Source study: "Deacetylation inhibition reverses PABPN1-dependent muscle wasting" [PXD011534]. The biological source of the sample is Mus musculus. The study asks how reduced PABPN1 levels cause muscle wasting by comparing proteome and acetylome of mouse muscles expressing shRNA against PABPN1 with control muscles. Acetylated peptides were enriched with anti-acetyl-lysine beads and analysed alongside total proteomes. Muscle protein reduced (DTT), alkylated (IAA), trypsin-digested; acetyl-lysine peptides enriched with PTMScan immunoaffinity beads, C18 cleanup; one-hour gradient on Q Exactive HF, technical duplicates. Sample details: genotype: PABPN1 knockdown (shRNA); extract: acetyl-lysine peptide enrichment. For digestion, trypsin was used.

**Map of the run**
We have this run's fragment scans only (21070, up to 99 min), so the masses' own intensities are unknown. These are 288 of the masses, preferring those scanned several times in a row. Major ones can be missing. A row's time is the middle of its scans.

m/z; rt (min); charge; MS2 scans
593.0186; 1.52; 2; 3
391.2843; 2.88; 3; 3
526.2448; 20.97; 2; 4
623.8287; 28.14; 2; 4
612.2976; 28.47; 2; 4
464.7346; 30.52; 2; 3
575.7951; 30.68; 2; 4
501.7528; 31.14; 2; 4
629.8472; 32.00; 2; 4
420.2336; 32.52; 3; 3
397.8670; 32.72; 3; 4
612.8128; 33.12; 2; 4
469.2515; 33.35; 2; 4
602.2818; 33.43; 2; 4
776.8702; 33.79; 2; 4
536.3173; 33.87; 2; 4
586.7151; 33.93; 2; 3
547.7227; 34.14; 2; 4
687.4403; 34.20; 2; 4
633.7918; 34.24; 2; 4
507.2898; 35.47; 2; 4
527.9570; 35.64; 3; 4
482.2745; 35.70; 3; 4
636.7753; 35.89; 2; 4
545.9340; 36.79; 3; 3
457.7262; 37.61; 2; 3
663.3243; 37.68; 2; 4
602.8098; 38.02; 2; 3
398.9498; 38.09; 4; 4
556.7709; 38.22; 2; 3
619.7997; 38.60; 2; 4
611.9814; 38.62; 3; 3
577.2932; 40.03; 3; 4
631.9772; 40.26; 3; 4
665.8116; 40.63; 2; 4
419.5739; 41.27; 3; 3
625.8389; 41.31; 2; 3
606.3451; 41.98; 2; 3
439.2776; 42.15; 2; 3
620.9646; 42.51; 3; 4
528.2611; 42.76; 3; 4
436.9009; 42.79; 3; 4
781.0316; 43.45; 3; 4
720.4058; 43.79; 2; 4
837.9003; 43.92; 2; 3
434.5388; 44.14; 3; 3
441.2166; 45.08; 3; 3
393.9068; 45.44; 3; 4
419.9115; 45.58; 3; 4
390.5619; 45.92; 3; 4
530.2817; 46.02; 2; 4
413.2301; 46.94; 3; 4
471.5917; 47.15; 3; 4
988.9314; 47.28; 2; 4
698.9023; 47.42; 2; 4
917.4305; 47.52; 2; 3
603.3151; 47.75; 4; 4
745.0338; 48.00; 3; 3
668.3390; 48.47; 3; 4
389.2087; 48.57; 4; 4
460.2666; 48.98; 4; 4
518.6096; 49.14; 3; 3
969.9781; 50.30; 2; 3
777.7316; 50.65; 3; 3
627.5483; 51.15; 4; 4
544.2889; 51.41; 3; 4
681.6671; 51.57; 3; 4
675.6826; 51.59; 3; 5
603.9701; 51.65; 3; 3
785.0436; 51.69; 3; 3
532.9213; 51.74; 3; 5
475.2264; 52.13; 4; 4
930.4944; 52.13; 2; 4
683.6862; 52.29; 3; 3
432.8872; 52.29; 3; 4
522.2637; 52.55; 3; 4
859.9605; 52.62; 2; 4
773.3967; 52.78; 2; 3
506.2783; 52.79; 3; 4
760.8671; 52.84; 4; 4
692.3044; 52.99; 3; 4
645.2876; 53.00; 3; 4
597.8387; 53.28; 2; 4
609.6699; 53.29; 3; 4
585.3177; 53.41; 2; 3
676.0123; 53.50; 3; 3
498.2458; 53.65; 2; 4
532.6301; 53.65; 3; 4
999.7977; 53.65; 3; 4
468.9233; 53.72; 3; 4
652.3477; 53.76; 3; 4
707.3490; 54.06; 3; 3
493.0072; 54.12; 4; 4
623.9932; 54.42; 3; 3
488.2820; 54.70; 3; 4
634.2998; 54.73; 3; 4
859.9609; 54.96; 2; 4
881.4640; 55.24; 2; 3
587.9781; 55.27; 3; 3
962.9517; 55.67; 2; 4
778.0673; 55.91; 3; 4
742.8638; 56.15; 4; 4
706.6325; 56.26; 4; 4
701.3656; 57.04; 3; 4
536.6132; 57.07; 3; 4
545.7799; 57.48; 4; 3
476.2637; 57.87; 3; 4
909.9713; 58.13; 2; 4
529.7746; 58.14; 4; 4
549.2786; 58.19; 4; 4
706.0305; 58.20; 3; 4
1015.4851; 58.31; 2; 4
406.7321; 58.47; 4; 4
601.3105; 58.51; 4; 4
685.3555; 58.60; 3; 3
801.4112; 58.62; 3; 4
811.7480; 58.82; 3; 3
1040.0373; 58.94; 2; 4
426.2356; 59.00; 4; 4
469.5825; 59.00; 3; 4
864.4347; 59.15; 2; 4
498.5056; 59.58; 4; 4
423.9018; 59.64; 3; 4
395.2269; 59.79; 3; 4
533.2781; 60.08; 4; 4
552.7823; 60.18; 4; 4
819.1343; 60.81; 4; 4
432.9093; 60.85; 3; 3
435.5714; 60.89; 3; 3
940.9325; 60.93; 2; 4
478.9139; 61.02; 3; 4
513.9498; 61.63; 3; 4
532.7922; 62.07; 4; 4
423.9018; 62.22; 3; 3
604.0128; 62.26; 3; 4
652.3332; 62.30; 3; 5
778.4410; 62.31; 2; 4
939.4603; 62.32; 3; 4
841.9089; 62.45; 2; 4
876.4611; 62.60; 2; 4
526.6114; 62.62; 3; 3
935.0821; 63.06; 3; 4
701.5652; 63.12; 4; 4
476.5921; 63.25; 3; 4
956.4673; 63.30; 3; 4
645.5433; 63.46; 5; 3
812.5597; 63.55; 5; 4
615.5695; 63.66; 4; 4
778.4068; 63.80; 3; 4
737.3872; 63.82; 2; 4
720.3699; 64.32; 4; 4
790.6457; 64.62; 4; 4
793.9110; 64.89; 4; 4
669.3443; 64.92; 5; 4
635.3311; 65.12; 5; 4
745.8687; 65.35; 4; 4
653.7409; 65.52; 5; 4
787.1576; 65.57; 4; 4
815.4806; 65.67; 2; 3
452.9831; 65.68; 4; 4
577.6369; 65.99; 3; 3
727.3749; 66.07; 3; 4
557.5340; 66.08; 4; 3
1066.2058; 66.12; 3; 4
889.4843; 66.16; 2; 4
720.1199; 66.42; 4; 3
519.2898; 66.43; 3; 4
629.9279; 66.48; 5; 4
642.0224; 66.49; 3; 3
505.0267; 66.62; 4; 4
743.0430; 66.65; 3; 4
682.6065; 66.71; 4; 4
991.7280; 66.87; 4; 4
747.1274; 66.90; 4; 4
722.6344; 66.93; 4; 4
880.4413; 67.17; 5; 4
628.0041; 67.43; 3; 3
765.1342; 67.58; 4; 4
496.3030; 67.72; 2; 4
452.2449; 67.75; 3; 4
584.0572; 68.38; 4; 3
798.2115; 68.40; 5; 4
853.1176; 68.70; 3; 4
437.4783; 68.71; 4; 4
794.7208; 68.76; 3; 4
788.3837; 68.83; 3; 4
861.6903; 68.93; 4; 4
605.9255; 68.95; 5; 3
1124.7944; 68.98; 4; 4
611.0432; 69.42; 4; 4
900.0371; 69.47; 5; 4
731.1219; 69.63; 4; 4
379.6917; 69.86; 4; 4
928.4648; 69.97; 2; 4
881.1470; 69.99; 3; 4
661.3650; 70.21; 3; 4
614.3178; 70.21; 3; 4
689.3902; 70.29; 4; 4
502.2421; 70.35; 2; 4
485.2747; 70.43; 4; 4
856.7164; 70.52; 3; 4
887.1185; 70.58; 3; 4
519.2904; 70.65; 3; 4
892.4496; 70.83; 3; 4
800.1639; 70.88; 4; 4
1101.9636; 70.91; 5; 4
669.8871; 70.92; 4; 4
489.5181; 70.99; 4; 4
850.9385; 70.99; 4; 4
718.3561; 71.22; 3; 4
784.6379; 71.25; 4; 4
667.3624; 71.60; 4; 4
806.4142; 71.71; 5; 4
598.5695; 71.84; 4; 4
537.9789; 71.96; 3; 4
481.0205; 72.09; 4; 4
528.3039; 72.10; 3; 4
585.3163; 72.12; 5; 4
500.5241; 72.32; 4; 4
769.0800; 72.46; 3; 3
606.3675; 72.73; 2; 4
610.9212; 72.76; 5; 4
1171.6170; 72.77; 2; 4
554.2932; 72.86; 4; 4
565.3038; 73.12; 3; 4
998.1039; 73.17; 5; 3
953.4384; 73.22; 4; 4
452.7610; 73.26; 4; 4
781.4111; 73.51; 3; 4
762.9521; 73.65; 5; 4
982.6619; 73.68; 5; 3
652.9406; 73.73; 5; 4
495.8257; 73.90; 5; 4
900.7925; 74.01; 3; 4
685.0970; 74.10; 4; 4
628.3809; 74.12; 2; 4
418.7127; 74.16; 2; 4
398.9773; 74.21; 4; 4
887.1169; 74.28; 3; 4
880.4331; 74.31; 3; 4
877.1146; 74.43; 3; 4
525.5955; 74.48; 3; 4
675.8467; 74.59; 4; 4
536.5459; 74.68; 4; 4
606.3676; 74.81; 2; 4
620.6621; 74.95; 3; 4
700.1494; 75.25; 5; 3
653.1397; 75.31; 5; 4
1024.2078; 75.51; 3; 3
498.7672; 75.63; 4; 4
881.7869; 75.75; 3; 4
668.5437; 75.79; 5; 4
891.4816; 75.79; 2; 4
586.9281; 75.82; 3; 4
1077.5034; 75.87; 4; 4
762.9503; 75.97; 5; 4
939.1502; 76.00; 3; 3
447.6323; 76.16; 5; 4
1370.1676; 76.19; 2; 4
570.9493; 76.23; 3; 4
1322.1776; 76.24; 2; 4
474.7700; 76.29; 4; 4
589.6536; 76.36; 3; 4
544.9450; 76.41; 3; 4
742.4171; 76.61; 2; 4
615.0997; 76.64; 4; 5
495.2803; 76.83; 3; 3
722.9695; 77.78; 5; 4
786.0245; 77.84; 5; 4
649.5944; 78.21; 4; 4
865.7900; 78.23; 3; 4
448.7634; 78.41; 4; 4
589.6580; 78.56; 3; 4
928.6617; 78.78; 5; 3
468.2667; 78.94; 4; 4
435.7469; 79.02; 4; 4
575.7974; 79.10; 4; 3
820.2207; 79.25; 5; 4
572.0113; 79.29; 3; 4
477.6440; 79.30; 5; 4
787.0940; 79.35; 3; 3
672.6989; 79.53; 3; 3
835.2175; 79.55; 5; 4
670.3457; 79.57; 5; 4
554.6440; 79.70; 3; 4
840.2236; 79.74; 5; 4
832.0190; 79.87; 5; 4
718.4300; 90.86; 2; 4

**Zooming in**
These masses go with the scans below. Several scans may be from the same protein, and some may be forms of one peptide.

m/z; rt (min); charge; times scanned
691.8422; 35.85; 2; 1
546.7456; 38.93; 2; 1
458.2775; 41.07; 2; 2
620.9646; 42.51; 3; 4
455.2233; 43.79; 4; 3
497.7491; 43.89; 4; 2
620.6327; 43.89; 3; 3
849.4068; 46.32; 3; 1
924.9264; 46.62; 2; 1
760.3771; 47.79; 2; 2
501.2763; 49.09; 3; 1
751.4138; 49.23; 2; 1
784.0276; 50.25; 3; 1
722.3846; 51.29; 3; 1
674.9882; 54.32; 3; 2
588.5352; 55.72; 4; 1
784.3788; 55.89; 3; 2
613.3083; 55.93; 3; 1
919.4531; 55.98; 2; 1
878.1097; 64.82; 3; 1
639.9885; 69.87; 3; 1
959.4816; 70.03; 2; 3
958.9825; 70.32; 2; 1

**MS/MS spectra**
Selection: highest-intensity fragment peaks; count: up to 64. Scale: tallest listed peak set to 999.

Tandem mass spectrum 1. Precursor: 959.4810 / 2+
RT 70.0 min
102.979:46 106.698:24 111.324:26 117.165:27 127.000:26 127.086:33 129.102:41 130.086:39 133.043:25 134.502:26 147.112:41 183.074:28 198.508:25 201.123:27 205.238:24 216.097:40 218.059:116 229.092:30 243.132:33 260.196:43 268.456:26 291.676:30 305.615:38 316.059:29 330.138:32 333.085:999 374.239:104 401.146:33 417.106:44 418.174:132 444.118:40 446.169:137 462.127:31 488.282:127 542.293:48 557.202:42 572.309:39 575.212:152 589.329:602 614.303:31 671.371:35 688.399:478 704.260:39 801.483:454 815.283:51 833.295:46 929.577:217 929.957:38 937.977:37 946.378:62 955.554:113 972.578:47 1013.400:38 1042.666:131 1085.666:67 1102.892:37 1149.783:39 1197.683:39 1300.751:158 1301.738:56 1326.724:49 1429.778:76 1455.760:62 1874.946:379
Interpretation: C[+57.0215]GDLEEELK[+42.0106]IVTNNLK with an M+1 precursor
Reliability: 99%
Source protein: Tropomyosin beta chain (Tpm2, P58774)
Ions assigned: 333.085: b3 | 589.329: y5 | 688.399: y6 | 801.483: y7 | 575.212: b5 | 446.169: b4 | 418.174: a4 | 488.282: y4 | 218.059: b2 | 374.239: y3 | 946.378: b8 | 815.283: b7-H2O | 833.295: b7 | 260.196: y2 | 557.202: b5-H2O | 129.102: y1-H2O | 147.112: y1 | 216.097: internal TN | 704.260: b6 | 130.086: y1-NH3 | 572.309: y5-NH3 | 671.371: y6-NH3 | 243.132: internal LE | 330.138: internal TNN | 229.092: internal NN | 201.123: internal VT | 133.043: a1

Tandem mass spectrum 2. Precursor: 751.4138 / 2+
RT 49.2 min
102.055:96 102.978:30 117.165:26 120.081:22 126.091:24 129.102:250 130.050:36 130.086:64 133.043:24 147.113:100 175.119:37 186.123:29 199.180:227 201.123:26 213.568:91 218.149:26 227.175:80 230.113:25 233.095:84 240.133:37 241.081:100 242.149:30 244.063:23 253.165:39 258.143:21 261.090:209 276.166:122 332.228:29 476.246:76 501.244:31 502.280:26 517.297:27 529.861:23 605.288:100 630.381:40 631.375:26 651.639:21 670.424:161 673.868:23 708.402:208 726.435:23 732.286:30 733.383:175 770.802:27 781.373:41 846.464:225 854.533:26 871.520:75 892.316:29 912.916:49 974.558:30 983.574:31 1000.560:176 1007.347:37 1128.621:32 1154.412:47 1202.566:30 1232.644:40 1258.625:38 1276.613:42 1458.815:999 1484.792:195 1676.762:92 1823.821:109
Interpretation: LLEEK[+42.0106]LKEAETR with an M+1 precursor
Reliability: 95%
Source protein: Tropomyosin beta chain (Tpm2, P58774)
Ions assigned: 199.180: a2 | 846.464: y7 | 733.383: y6 | 276.166: y2 | 605.288: y5 | 102.055: imm(E) | 227.175: b2 | 476.246: y4 | 175.119: y1 | 126.091: imm(K(ac)-NH3)

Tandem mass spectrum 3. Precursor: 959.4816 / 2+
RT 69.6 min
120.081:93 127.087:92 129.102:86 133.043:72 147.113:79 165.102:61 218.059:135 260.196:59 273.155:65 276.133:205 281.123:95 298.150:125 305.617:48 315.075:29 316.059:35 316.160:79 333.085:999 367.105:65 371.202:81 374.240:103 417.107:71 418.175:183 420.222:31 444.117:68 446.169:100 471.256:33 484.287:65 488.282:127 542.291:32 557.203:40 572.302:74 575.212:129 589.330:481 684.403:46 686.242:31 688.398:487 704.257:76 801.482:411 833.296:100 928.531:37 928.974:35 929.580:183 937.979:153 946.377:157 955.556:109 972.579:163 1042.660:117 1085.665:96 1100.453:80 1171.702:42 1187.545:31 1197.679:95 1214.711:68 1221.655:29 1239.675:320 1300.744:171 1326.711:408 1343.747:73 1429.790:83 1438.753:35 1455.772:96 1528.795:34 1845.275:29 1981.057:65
Interpretation: C[+57.0215]GDLEEELK[+43.0058]IVTNNLK
Reliability: 90%
Source protein: Tropomyosin beta chain (Tpm2, P58774)
Ions assigned: 333.085: b3 | 688.398: y6 | 589.330: y5 | 801.482: y7 | 418.175: a4 | 972.579: y8 | 946.377: b8 | 218.059: b2 | 575.212: b5 | 488.282: y4 | 955.556: y8-NH3 | 374.240: y3 | 833.296: b7 | 446.169: b4 | 1085.665: y9 | 1455.772: y12-NH3 | 1197.679: y10-NH3 | 129.102: y1-H2O | 1100.453: b9-NH3 | 147.113: y1 | 704.257: b6 | 572.302: y5-NH3 | 1343.747: y11 | 133.043: a1 | 1214.711: y10 | 260.196: y2 | 557.203: b5-H2O | 471.256: y4-NH3 | 686.242: b6-H2O | 315.075: b3-H2O

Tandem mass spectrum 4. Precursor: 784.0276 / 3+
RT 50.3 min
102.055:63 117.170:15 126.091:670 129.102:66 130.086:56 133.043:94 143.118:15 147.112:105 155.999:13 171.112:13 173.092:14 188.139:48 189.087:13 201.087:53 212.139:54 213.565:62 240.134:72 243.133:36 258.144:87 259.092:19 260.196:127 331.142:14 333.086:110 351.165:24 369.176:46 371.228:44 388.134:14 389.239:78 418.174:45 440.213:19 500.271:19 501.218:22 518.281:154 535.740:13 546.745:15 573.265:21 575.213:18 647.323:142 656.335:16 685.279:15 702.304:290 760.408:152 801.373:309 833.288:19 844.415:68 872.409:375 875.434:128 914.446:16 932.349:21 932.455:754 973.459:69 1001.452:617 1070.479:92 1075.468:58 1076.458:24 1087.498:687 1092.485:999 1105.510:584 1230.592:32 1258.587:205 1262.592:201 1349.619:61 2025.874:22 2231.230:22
Interpretation: SEERAEVAESK[+42.0106]C[+57.0215]GDLEEELK
Reliability: 99%
Source protein: Tropomyosin beta chain (Tpm2, P58774)
Ions assigned: 1092.485: y9 | 932.455: y8 | 126.091: imm(K(ac)-NH3) | 1001.452: b9 | 872.409: b8 | 801.373: b7 | 702.304: b6 | 1258.587: b11 | 1262.592: y10 | 518.281: y4 | 760.408: y6 | 647.323: y5 | 875.434: y7 | 260.196: y2 | 333.086: internal C[+57.0215]GD | 147.112: y1 | 133.043: imm(C(cam)) | 1070.479: b10-H2O | 258.144: internal SK[+42.0106] | 389.239: y3 | 240.134: internal SK[+42.0106]-H2O | 973.459: a9 | 844.415: a8 | 129.102: y1-H2O | 102.055: imm(E) | 1349.619: y11 | 1075.468: y9-NH3 | 130.086: y1-NH3 | 201.087: internal AE | 418.174: internal SK[+42.0106]C[+57.0215] | 371.228: y3-H2O | 243.133: internal LE | 1230.592: a11 | 501.218: internal LEEE | 573.265: b5 | 500.271: y4-H2O | 259.092: internal EE | 914.446: y8-H2O | 546.745: y9(2+) | 143.118: imm(K(ac)) | 685.279: b6-NH3 | 173.092: internal AE-CO | 331.142: internal K[+42.0106]C[+57.0215] | 388.134: internal EEE | 535.740: b10-H2O(2+) | 171.112: internal VA | 189.087: a2

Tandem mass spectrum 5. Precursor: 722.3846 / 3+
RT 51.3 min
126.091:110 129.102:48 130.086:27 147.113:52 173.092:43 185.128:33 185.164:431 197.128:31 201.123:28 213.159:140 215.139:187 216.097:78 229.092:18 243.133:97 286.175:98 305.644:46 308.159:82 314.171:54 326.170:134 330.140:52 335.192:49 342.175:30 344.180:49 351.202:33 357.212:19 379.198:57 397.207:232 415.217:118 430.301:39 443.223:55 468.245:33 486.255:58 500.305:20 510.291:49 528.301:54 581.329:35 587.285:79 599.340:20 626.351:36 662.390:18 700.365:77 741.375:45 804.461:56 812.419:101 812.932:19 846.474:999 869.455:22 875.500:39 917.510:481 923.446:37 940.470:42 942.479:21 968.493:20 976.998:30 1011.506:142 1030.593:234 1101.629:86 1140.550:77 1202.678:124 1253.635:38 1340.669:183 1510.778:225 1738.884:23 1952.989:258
Interpretation: IVTNNLK[+42.0106]SLEAQADKYSTK
Reliability: 99%
Source protein: Tropomyosin beta chain (Tpm2, P58774)
Ions assigned: 185.164: a2 | 1952.989: y17 | 1510.778: y13 | 1340.669: y12 | 1011.506: y9 | 213.159: b2 | 126.091: imm(K(ac)-NH3) | 812.419: y7 | 1140.550: y10 | 379.198: internal KYS | 443.223: internal TNNL | 314.171: internal LEA | 330.140: internal TNN | 147.113: y1 | 335.192: y3 | 129.102: y1-H2O | 741.375: y6 | 940.470: y8 | 1253.635: y11 | 923.446: y8-NH3 | 626.351: y5 | 976.998: y17(2+) | 342.175: internal NNL | 130.086: y1-NH3 | 869.455: y15(2+) | 968.493: y17-NH3(2+)

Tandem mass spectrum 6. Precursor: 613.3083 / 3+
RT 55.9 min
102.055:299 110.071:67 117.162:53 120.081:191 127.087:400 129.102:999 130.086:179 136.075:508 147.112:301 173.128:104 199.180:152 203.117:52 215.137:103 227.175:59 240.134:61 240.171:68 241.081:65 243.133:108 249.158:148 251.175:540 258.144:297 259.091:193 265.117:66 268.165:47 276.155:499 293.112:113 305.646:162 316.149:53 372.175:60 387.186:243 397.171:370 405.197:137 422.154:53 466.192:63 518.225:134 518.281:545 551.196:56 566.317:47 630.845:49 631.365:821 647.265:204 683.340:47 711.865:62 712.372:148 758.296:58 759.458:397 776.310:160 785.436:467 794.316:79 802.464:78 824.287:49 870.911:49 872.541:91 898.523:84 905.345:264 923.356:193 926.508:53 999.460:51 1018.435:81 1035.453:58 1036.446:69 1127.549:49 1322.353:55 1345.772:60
Interpretation: EDKYEEEIK[+42.0106]LLEEK with an M+1 precursor
Reliability: 99%
Source protein: Tropomyosin beta chain (Tpm2, P58774)
Ions assigned: 129.102: y1-H2O | 631.365: y5 | 518.281: y4 | 136.075: imm(Y) | 276.155: y2 | 147.112: y1 | 102.055: a1 | 258.144: y2-H2O | 905.345: b7-H2O | 387.186: y3-H2O | 647.265: b5-H2O | 259.091: internal EE | 923.356: b7 | 130.086: y1-NH3 | 776.310: b6-H2O | 199.180: internal LL-CO | 405.197: y3 | 518.225: b4-H2O | 293.112: internal YE | 243.133: internal EI | 215.137: internal EI-CO | 1018.435: b8-H2O | 794.316: b6 | 1036.446: b8 | 265.117: internal YE-CO | 241.081: internal EE-H2O | 372.175: internal EEI | 227.175: internal LL | 551.196: internal YEEE | 422.154: internal YEE

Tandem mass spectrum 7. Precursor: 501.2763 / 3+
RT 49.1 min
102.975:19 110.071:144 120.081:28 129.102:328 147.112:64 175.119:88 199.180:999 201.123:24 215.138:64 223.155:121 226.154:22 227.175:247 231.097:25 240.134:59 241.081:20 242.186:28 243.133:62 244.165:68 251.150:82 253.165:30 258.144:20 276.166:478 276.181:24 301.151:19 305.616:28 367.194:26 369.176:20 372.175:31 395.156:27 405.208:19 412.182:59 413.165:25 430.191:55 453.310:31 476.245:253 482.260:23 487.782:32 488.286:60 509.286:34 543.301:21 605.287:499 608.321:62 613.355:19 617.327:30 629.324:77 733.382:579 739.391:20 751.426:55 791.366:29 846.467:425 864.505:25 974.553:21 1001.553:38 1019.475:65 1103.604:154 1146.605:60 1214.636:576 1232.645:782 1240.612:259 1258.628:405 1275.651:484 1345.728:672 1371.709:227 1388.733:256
Interpretation: LLEEK[+43.0058]LKEAETR
Reliability: 75%
Source protein: Tropomyosin beta chain (Tpm2, P58774), if the peptide is right
Ions assigned: 199.180: a2 | 733.382: y6 | 605.287: y5 | 1275.651: y10 | 276.166: y2 | 846.467: y7 | 1258.628: y10-NH3 | 1388.733: y11 | 476.245: y4 | 227.175: b2 | 1371.709: y11-NH3 | 175.119: y1 | 629.324: y10-H2O(2+) | 215.138: internal LE-CO | 243.133: internal LE | 1146.605: y9 | 412.182: internal EEK[+43.0058]-H2O | 240.134: internal KE-H2O | 430.191: internal EEK[+43.0058] | 751.426: b6-H2O | 509.286: y8(2+) | 372.175: internal LEE | 242.186: internal LK | 367.194: y6(2+) | 231.097: internal ET | 258.144: internal KE | 301.151: internal EK[+43.0058] | 405.208: y3

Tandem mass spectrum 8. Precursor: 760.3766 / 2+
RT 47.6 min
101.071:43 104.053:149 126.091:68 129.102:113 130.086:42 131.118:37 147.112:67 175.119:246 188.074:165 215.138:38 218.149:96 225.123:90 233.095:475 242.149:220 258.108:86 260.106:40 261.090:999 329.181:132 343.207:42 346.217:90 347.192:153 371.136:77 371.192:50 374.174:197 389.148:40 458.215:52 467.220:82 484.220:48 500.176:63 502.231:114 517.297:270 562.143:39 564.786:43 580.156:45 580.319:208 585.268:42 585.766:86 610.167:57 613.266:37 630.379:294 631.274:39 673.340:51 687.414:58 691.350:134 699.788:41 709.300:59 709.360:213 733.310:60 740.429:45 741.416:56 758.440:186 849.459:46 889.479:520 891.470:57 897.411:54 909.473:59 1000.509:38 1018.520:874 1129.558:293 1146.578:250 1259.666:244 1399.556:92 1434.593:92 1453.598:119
Interpretation: MELQEMQLK[+42.0106]EAK
Reliability: 99%
Source protein: Tropomyosin beta chain (Tpm2, P58774)
Ions assigned: 261.090: b2 | 1018.520: y8 | 889.479: y7 | 233.095: a2 | 630.379: y5 | 1129.558: y9-NH3 | 517.297: y4 | 1146.578: y9 | 1259.666: y10 | 242.149: internal LQ | 374.174: b3 | 758.440: y6 | 347.192: y3 | 104.053: imm(M) | 329.181: y3-H2O | 502.231: b4 | 129.102: y1-H2O | 218.149: y2 | 258.108: internal QE | 371.136: internal QEM-H2O | 126.091: imm(K(ac)-NH3) | 147.112: y1 | 741.416: y6-NH3 | 371.192: internal ELQ | 484.220: b4-H2O | 740.429: y6-H2O | 564.786: y9-H2O(2+) | 101.071: imm(Q) | 130.086: y1-NH3 | 389.148: internal QEM | 260.106: internal MQ | 631.274: b5 | 1000.509: y8-H2O | 613.266: b5-H2O

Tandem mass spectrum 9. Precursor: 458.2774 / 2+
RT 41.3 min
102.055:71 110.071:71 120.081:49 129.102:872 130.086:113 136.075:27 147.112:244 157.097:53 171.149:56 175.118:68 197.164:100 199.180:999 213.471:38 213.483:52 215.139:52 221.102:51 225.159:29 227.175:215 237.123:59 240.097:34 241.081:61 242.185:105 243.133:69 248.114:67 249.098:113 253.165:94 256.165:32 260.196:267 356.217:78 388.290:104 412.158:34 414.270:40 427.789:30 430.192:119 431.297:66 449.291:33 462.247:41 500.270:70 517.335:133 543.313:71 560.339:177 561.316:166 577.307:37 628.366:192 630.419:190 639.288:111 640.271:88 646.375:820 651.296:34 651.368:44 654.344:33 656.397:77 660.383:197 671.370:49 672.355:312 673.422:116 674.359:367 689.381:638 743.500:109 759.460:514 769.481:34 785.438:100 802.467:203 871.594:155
Interpretation: LLEEK[+43.0058]LK
Reliability: 90%
Source protein: Tropomyosin beta chain (Tpm2, P58774) (or a close relative)
Ions assigned: 199.180: a2 | 129.102: y1-H2O | 689.381: y5 | 672.355: y5-NH3 | 260.196: y2 | 147.112: y1 | 227.175: b2 | 802.467: y6 | 560.339: y4 | 430.192: internal EEK[+43.0058] | 130.086: y1-NH3 | 242.185: y2-H2O | 785.438: y6-NH3 | 356.217: b3 | 102.055: imm(E) | 543.313: y4-NH3 | 431.297: y3 | 671.370: y5-H2O | 414.270: y3-NH3

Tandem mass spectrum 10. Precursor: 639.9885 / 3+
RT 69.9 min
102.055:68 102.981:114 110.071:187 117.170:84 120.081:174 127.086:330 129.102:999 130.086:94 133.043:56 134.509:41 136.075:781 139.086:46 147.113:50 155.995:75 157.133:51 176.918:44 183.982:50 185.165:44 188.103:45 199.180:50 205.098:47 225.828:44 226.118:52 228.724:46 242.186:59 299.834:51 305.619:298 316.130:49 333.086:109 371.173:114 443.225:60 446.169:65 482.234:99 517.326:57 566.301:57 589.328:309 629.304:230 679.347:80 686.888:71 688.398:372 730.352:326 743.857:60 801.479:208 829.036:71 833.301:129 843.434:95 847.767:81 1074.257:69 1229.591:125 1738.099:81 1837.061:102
Interpretation: C[+57.0215]GDLEEELK[+42.0106]IVTNNLK with an M+1 precursor
Reliability: 90%
Source protein: Tropomyosin beta chain (Tpm2, P58774)
Ions assigned: 129.102: y1-H2O | 688.398: y6 | 589.328: y5 | 801.479: y7 | 833.301: b7 | 333.086: b3 | 130.086: y1-NH3 | 102.055: imm(E) | 446.169: b4 | 443.225: internal TNNL | 242.186: y2-H2O | 133.043: a1 | 147.113: y1

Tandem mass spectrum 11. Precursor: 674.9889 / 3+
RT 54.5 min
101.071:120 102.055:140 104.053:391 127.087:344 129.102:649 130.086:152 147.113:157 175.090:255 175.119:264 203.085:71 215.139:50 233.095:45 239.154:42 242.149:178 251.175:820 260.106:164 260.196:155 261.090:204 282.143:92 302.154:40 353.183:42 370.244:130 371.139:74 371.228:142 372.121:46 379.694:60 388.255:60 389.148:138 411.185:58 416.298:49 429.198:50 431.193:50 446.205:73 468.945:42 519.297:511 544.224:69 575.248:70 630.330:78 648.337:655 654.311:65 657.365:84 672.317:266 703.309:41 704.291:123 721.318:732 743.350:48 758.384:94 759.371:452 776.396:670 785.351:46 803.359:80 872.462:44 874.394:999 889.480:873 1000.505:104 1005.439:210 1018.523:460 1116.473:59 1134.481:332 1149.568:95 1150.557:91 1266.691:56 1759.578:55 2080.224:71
Interpretation: AMKDEEK[+42.0106]MELQEMQLK
Reliability: 99%
Source protein: Tropomyosin beta chain (Tpm2, P58774)
Ions assigned: 874.394: b7 | 889.480: y7 | 776.396: y6 | 648.337: y5 | 129.102: y1-H2O | 519.297: y4 | 1018.523: y8 | 759.371: y6-NH3 | 104.053: imm(M) | 1134.481: b9 | 175.090: a2 | 1005.439: b8 | 261.090: internal ME | 242.149: internal LQ | 260.106: internal MQ | 147.113: y1 | 260.196: y2 | 130.086: y1-NH3 | 371.228: y3-NH3 | 102.055: imm(E) | 389.148: internal QEM | 370.244: y3-H2O | 704.291: b6 | 101.071: imm(Q) | 1000.505: y8-H2O | 1149.568: y9 | 758.384: y6-H2O | 630.330: y5-H2O | 371.139: internal QEM-H2O | 446.205: b4 | 203.085: b2 | 575.248: b5 | 544.224: internal DEEK[+42.0106] | 379.694: y6-H2O(2+) | 388.255: y3 | 1116.473: b9-H2O | 411.185: internal EEK[+42.0106]-H2O | 431.193: internal EK[+42.0106]M | 429.198: internal EEK[+42.0106] | 233.095: internal ME-CO | 302.154: internal K[+42.0106]M

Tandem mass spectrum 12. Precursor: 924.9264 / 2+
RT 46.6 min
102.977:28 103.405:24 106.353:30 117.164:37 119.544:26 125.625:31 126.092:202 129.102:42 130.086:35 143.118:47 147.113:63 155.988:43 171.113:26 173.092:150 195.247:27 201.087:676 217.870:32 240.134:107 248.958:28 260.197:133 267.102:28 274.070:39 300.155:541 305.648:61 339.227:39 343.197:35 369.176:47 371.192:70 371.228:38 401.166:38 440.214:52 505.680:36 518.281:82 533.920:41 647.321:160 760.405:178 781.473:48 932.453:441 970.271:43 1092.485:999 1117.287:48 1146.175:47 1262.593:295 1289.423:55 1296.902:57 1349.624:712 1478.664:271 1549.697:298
Against scan 4, this peptide measures about 501.22 Da lighter. Recurring here: scan 4's y2, y4, y5, y6, y8, y9, y10 and y11. Shifted by that mass: that scan's b6 to 201.087 (b2 here), b7 to 300.155 (b3 here), b8 to 371.192 (b4 here).
Interpretation: AEVAESK[+42.0106]C[+57.0215]GDLEEELK
Reliability: 99%
Source protein: Tropomyosin beta chain (Tpm2, P58774)
Ions assigned: 1092.485: y9 | 1349.624: y11 | 201.087: b2 | 300.155: b3 | 932.453: y8 | 1549.697: y13 | 1262.593: y10 | 1478.664: y12 | 126.092: imm(K(ac)-NH3) | 760.405: y6 | 647.321: y5 | 173.092: a2 | 260.197: y2 | 518.281: y4 | 371.192: b4 | 147.113: y1 | 143.118: imm(K(ac)) | 129.102: y1-H2O | 371.228: y3-H2O | 343.197: a4 | 130.086: y1-NH3 | 171.113: internal VA

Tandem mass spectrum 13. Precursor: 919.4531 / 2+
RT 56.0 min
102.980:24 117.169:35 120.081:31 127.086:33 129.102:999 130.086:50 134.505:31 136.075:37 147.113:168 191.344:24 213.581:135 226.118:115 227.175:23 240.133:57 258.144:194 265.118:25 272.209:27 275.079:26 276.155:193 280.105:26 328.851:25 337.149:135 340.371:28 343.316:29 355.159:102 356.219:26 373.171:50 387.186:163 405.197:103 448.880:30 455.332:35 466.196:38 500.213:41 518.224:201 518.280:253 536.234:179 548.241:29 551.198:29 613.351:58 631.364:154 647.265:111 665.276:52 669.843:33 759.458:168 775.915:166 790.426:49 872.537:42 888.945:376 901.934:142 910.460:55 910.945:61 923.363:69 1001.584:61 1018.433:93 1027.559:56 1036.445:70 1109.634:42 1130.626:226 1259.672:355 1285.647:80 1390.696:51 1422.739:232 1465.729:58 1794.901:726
Interpretation: EDKYEEEIK[+42.0106]LLEEK with an M+1 precursor
Reliability: 99%
Source protein: Tropomyosin beta chain (Tpm2, P58774)
Ions assigned: 129.102: y1-H2O | 518.280: y4 | 518.224: b4-H2O | 258.144: y2-H2O | 276.155: y2 | 536.234: b4 | 147.113: y1 | 387.186: y3-H2O | 631.364: y5 | 647.265: b5-H2O | 405.197: y3 | 355.159: b3-H2O | 1018.433: b8-H2O | 1036.445: b8 | 923.363: b7 | 613.351: y5-H2O | 665.276: b5 | 130.086: y1-NH3 | 373.171: b3 | 136.075: imm(Y) | 551.198: internal YEEE | 356.219: internal LLE

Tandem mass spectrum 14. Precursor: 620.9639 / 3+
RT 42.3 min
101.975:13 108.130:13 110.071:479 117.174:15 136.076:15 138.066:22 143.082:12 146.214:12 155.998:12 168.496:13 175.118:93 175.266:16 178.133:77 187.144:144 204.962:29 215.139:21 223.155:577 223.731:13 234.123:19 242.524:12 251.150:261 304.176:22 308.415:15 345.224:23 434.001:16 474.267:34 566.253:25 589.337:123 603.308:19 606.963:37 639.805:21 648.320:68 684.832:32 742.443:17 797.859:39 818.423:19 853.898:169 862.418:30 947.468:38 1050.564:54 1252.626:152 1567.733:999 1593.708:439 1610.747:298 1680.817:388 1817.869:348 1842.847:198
Interpretation: HIAEDSDRK[+43.0058]YEEVAR
Reliability: 40%
Source protein: Tropomyosin beta chain (Tpm2, P58774), if the peptide is right
Ions assigned: 223.155: a2 | 110.071: imm(H) | 1593.708: y13-NH3 | 1610.747: y13 | 251.150: b2 | 853.898: y14-NH3(2+) | 175.118: y1 | 648.320: y10(2+) | 474.267: y4 | 862.418: y14(2+) | 566.253: b5 | 345.224: y3 | 304.176: b3-H2O | 639.805: y10-NH3(2+) | 603.308: y5 | 136.076: imm(Y)

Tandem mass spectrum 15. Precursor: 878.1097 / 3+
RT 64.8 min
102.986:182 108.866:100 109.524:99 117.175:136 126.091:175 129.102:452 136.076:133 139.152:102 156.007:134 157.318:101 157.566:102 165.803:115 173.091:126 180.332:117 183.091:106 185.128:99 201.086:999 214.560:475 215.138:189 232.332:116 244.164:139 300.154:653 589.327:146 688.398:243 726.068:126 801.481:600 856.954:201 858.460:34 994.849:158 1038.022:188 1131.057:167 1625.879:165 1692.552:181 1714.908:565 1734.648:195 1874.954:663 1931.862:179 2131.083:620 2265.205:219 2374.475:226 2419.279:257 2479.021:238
Interpretation: AEVAESK[+42.0106]C[+57.0215]GDLEEELKIVTNNLK with an M+1 precursor
Reliability: 90%
Source protein: Tropomyosin beta chain (Tpm2, P58774)
Ions assigned: 201.086: b2 | 1874.954: y16 | 300.154: b3 | 801.481: y7 | 1714.908: y15 | 129.102: y1-H2O | 688.398: y6 | 126.091: imm(K(ac)-NH3) | 1131.057: y19(2+) | 589.327: y5 | 173.091: a2

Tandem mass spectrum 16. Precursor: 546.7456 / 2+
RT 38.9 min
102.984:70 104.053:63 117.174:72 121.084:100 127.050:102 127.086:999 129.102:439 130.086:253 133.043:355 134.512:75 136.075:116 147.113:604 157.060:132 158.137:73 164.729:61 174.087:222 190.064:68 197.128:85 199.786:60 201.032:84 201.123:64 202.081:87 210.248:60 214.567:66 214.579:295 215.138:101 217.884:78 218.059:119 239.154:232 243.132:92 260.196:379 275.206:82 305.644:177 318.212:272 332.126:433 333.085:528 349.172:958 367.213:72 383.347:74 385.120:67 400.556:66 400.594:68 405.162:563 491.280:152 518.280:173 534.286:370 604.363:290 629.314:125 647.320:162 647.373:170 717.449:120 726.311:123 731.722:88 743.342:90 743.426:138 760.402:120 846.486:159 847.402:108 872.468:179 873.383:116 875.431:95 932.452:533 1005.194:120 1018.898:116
Relative to scan 12, this peptide measures about 756.36 Da lighter. Shared peaks include scan 12's y1, y2, y4, y5, y6 and y8.
Interpretation: C[+57.0215]GDLEEELK
Reliability: 99%
Source protein: Tropomyosin beta chain (Tpm2, P58774) (or a close relative)
Ions assigned: 147.113: y1 | 932.452: y8 | 333.085: b3 | 129.102: y1-H2O | 260.196: y2 | 133.043: a1 | 130.086: y1-NH3 | 518.280: y4 | 647.320: y5 | 629.314: y5-H2O | 760.402: y6 | 218.059: b2 | 875.431: y7 | 190.064: a2

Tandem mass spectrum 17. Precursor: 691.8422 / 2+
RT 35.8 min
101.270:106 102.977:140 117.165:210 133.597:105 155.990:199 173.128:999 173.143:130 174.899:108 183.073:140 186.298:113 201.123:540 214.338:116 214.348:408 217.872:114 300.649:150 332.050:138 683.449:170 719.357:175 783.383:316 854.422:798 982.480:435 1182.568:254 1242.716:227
Interpretation: SLEAQADK[+42.0106]YSTK
Reliability: 60%
Could also be: SLEAQADKYSTK[+42.0106] - 30%
Positional isomers that this scan does not fully resolve.
Source protein: Tropomyosin beta chain (Tpm2, P58774)
Ions assigned (first sequence): 173.128: a2 | 854.422: y7 | 201.123: b2 | 982.480: y8 | 783.383: y6 | 1182.568: y10

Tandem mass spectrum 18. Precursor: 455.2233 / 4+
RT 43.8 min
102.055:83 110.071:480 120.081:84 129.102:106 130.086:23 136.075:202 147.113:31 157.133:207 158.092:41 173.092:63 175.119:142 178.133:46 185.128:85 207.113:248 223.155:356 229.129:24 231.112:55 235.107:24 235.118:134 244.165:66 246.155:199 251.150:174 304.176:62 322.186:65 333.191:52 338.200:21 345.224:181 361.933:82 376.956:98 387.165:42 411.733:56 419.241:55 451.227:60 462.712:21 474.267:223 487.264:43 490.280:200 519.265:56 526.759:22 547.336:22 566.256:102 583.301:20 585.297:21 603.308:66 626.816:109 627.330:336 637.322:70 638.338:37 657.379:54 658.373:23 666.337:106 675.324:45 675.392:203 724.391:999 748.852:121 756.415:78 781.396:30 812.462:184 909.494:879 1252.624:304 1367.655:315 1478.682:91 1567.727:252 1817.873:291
Interpretation: HIAEDSDRKYEEVAR
Reliability: 99%
Source protein: Tropomyosin beta chain (Tpm2, P58774)
Ions assigned: 110.071: imm(H) | 223.155: a2 | 1367.655: y11 | 1252.624: y10 | 1817.873: precursor | 1567.727: y13 | 474.267: y4 | 157.133: internal IA-CO | 136.075: imm(Y) | 246.155: y2 | 345.224: y3 | 251.150: b2 | 175.119: y1 | 748.852: y12(2+) | 626.816: y10(2+) | 566.256: b5 | 1478.682: y12-H2O | 185.128: internal IA | 102.055: imm(E) | 603.308: y5 | 322.186: b3 | 304.176: b3-H2O | 451.227: b4 | 675.324: y11-H2O(2+) | 487.264: internal SDRK | 158.092: y1-NH3 | 229.129: y2-NH3 | 526.759: b9(2+) | 585.297: y5-H2O | 462.712: b8(2+) | 583.301: y9(2+)

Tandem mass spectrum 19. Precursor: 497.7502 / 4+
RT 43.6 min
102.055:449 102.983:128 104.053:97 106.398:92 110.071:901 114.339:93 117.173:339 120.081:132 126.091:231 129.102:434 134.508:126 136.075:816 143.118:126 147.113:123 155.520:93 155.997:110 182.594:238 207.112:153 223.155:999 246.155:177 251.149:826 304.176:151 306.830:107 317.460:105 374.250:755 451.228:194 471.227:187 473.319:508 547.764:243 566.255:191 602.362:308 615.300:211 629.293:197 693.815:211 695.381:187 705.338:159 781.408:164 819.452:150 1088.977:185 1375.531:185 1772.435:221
Compared with scan 18, this peptide measures about 170.11 Da heavier. Recurring here: scan 18's b2, b4 and b5. Shifted by that mass, divided by the ion's charge: scan 18's b8(2+) to 547.764 (b9(2+) here).
Interpretation: HIAEDSDRK[+42.0106]YEEVARK
Reliability: 99%
Source protein: Tropomyosin beta chain (Tpm2, P58774)
Ions assigned: 223.155: a2 | 110.071: imm(H) | 251.149: b2 | 136.075: imm(Y) | 374.250: y3 | 473.319: y4 | 102.055: imm(E) | 129.102: y1-H2O | 602.362: y5 | 547.764: b9(2+) | 126.091: imm(K(ac)-NH3) | 693.815: b11(2+) | 629.293: b10(2+) | 451.228: b4 | 566.255: b5 | 304.176: b3-H2O | 143.118: imm(K(ac)) | 147.113: y1

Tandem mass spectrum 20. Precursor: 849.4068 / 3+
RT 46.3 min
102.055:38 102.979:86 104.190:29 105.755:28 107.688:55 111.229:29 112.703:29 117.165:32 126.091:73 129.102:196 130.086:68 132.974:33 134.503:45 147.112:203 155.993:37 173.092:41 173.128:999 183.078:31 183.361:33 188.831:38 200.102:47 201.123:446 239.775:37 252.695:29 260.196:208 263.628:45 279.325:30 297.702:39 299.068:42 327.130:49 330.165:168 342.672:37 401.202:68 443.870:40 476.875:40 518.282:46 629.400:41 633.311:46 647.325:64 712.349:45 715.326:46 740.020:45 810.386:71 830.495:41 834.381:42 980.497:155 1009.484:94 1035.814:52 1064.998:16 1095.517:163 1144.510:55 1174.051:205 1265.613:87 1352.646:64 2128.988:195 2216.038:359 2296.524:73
Interpretation: SLEAQADKYSTKEDK[+42.0106]YEEEIK
Reliability: 99%
Source protein: Tropomyosin beta chain (Tpm2, P58774)
Ions assigned: 173.128: a2 | 201.123: b2 | 260.196: y2 | 147.112: y1 | 129.102: y1-H2O | 2128.988: y17-NH3 | 330.165: b3 | 1095.517: y8 | 980.497: y7 | 1009.484: y16(2+) | 126.091: imm(K(ac)-NH3) | 810.386: y6 | 130.086: y1-NH3 | 401.202: b4 | 1352.646: y10 | 647.325: y5 | 200.102: internal AQ | 518.282: y4 | 715.326: b7 | 102.055: imm(E) | 1064.998: y17-NH3(2+)

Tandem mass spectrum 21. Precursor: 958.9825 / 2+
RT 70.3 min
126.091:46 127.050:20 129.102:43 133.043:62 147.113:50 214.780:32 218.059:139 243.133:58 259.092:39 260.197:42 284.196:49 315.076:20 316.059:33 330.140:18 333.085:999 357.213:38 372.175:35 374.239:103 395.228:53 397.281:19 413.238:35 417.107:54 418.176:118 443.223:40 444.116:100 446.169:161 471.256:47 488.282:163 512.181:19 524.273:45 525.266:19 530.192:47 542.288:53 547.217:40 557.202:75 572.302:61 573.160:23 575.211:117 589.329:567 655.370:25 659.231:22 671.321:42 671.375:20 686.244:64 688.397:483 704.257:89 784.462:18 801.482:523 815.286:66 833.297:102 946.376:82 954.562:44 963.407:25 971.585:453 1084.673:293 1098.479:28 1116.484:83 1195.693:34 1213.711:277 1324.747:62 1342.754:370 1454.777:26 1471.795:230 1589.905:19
Against scan 3, the neutral mass is about 1.00 Da lighter. Shared peaks include that scan's b8, y1, y2, y3, y4, y5, y6 and y7. Moved by the same mass: that scan's y8 to 971.585, y9 to 1084.673, y10 to 1213.711, y11 to 1342.754.
Interpretation: C[+57.0215]GDLEEELK[+42.0106]IVTNNLK
Reliability: 99%
Source protein: Tropomyosin beta chain (Tpm2, P58774)
Ions assigned: 333.085: b3 | 589.329: y5 | 801.482: y7 | 688.397: y6 | 971.585: y8 | 1342.754: y11 | 1084.673: y9 | 1213.711: y10 | 1471.795: y12 | 488.282: y4 | 446.169: b4 | 218.059: b2 | 418.176: a4 | 575.211: b5 | 374.239: y3 | 833.297: b7 | 704.257: b6 | 1116.484: b9 | 946.376: b8 | 557.202: b5-H2O | 815.286: b7-H2O | 686.244: b6-H2O | 1324.747: y11-H2O | 133.043: a1 | 572.302: y5-NH3 | 243.133: internal LE | 395.228: internal ELK[+42.0106]-H2O | 147.113: y1 | 284.196: internal LK[+42.0106] | 471.256: y4-NH3 | 126.091: imm(K(ac)-NH3) | 954.562: y8-NH3 | 129.102: y1-H2O | 260.197: y2 | 443.223: internal TNNL | 547.217: a5 | 259.092: internal EE | 357.213: y3-NH3 | 372.175: internal LEE | 413.238: internal ELK[+42.0106] | 1195.693: y10-H2O | 1098.479: b9-H2O | 1454.777: y12-NH3 | 315.076: b3-H2O | 671.375: y6-NH3 | 397.281: internal LK[+42.0106]I | 330.140: internal TNN | 784.462: y7-NH3

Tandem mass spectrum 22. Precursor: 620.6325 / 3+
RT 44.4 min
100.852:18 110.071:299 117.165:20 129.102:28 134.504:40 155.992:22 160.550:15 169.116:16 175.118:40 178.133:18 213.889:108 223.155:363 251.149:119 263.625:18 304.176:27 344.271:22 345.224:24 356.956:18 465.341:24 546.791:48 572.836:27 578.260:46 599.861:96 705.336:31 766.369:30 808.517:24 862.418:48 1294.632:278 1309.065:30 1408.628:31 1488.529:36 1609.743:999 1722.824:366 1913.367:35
Against scan 18, this peptide measures about 42.01 Da heavier. Shared peaks include that scan's b2, y1 and y3. Shifted by that mass: that scan's y10 to 1294.632, y13 to 1609.743.
Interpretation: HIAEDSDRK[+42.0106]YEEVAR
Reliability: 99%
Source protein: Tropomyosin beta chain (Tpm2, P58774)
Ions assigned: 1609.743: y13 | 1722.824: y14 | 223.155: a2 | 110.071: imm(H) | 1294.632: y10 | 251.149: b2 | 546.791: y8(2+) | 175.118: y1 | 705.336: y11(2+) | 766.369: y6 | 304.176: b3-H2O | 345.224: y3

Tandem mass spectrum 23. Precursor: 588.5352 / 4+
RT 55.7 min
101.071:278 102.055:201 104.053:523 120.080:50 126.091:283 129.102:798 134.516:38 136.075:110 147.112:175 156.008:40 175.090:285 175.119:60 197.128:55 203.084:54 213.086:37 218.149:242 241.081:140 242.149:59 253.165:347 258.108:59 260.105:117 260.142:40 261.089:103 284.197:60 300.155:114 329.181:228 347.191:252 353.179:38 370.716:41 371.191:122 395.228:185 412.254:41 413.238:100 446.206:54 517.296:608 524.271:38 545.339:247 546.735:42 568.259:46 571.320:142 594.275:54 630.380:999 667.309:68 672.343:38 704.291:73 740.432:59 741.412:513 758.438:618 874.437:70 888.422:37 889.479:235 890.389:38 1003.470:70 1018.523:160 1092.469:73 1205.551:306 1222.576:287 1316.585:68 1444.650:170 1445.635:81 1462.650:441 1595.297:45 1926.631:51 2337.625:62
Compared with scan 11, this peptide measures about 328.17 Da heavier. Shared peaks include that scan's b2, b4, b6 and y1. Shifted by that mass: scan 11's b9 to 1462.650 (b12 here).
Interpretation: AMKDEEKMELQEMQLK[+42.0106]EAK
Reliability: 99%
Source protein: Tropomyosin beta chain (Tpm2, P58774)
Ions assigned: 630.380: y5 | 129.102: y1-H2O | 758.438: y6 | 517.296: y4 | 104.053: imm(M) | 741.412: y6-NH3 | 1462.650: b12 | 1205.551: b10 | 175.090: a2 | 126.091: imm(K(ac)-NH3) | 101.071: imm(Q) | 347.191: y3 | 218.149: y2 | 889.479: y7 | 329.181: y3-H2O | 102.055: imm(E) | 395.228: internal LK[+42.0106]E-H2O | 147.112: y1 | 1444.650: b12-H2O | 1018.523: y8 | 371.191: internal ELQ | 260.105: internal MQ | 300.155: internal K[+42.0106]E | 261.089: internal ME | 413.238: internal LK[+42.0106]E | 1445.635: b12-NH3 | 704.291: b6 | 1092.469: b9 | 1316.585: b11-NH3 | 667.309: b11(2+) | 284.197: internal LK[+42.0106] | 258.108: internal QE | 740.432: y6-H2O | 242.149: internal LQ | 203.084: b2 | 594.275: b10-H2O(2+) | 446.206: b4 | 546.735: b9(2+) | 412.254: internal QLK[+42.0106] | 370.716: y6-H2O(2+) | 260.142: internal MK | 353.179: internal ELQ-H2O

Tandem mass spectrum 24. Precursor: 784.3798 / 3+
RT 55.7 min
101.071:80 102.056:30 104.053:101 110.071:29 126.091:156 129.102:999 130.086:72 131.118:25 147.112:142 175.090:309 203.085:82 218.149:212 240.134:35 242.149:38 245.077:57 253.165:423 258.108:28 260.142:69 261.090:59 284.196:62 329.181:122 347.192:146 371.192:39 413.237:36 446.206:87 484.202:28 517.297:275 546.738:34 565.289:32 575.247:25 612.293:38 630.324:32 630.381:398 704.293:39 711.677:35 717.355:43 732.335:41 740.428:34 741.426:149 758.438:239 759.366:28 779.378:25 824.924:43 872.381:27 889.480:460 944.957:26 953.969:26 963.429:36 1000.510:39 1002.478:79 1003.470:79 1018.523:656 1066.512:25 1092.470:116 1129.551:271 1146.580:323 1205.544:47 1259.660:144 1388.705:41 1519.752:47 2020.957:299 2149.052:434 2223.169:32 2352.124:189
Same neutral mass as scan 23, in a different charge state and at about the same time. Recurring here: scan 23's y1, y2, y3, y4, y5, y6, y7 and y8.
Interpretation: AMKDEEKMELQEMQLK[+42.0106]EAK
Reliability: 99%
Source protein: Tropomyosin beta chain (Tpm2, P58774)
Ions assigned: 129.102: y1-H2O | 1018.523: y8 | 889.480: y7 | 2149.052: y17 | 630.381: y5 | 1146.580: y9 | 175.090: a2 | 2020.957: y16 | 517.297: y4 | 1129.551: y9-NH3 | 758.438: y6 | 218.149: y2 | 126.091: imm(K(ac)-NH3) | 347.192: y3 | 1259.660: y10 | 147.112: y1 | 329.181: y3-H2O | 1092.470: b9 | 104.053: imm(M) | 446.206: b4 | 203.085: b2 | 101.071: imm(Q) | 130.086: y1-NH3 | 260.142: internal MK | 284.196: internal LK[+42.0106] | 261.090: internal ME | 245.077: internal DE | 1205.544: b10 | 1519.752: y12 | 1388.705: y11 | 704.293: b6 | 1000.510: y8-H2O | 371.192: internal ELQ | 242.149: internal LQ | 413.237: internal LK[+42.0106]E | 963.429: b8 | 546.738: b9(2+) | 740.428: y6-H2O | 102.056: imm(E) | 258.108: internal QE | 944.957: y15-NH3(2+) | 575.247: b5 | 1066.512: y17-NH3(2+)

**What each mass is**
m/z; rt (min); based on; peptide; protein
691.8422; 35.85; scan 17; SLEAQADK[+42.0106]YSTK (site uncertain); Tpm2
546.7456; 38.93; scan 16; C[+57.0215]GDLEEELK; Tpm2 (or a close relative)
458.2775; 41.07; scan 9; LLEEK[+43.0058]LK; Tpm2 (or a close relative)
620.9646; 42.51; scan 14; HIAEDSDRK[+43.0058]YEEVAR (only a guess); Tpm2, if the peptide is right
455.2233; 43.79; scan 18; HIAEDSDRKYEEVAR; Tpm2
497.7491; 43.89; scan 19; HIAEDSDRK[+42.0106]YEEVARK; Tpm2
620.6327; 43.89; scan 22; HIAEDSDRK[+42.0106]YEEVAR; Tpm2
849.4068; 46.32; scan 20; SLEAQADKYSTKEDK[+42.0106]YEEEIK; Tpm2
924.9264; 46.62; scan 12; AEVAESK[+42.0106]C[+57.0215]GDLEEELK; Tpm2
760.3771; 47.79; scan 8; MELQEMQLK[+42.0106]EAK; Tpm2
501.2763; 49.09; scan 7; LLEEK[+43.0058]LKEAETR (uncertain); Tpm2, if the peptide is right
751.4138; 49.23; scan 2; LLEEK[+42.0106]LKEAETR with an M+1 precursor; Tpm2
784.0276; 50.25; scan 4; SEERAEVAESK[+42.0106]C[+57.0215]GDLEEELK; Tpm2
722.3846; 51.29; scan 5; IVTNNLK[+42.0106]SLEAQADKYSTK; Tpm2
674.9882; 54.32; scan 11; AMKDEEK[+42.0106]MELQEMQLK; Tpm2
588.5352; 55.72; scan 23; AMKDEEKMELQEMQLK[+42.0106]EAK; Tpm2
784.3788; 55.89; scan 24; AMKDEEKMELQEMQLK[+42.0106]EAK; Tpm2
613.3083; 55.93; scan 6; EDKYEEEIK[+42.0106]LLEEK with an M+1 precursor; Tpm2
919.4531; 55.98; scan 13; EDKYEEEIK[+42.0106]LLEEK with an M+1 precursor; Tpm2
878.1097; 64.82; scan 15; AEVAESK[+42.0106]C[+57.0215]GDLEEELKIVTNNLK with an M+1 precursor; Tpm2
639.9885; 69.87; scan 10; C[+57.0215]GDLEEELK[+42.0106]IVTNNLK with an M+1 precursor; Tpm2
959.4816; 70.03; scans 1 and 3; C[+57.0215]GDLEEELK[+42.0106]IVTNNLK with an M+1 precursor; Tpm2
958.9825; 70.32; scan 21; C[+57.0215]GDLEEELK[+42.0106]IVTNNLK; Tpm2

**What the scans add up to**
- Scans 1, 2, 3, 4, 5, 6, 8, 9, 10, 11, 12, 13, 15, 16, 17, 18, 19, 20, 21, 22, 23 and 24: 16 peptides of Tropomyosin beta chain (Tpm2, P58774). These scans cover residues 134-168 and 179-238 of its 284 residues. 2 of the peptides could also come from a close relative. Scans 7 and 14 may belong here too.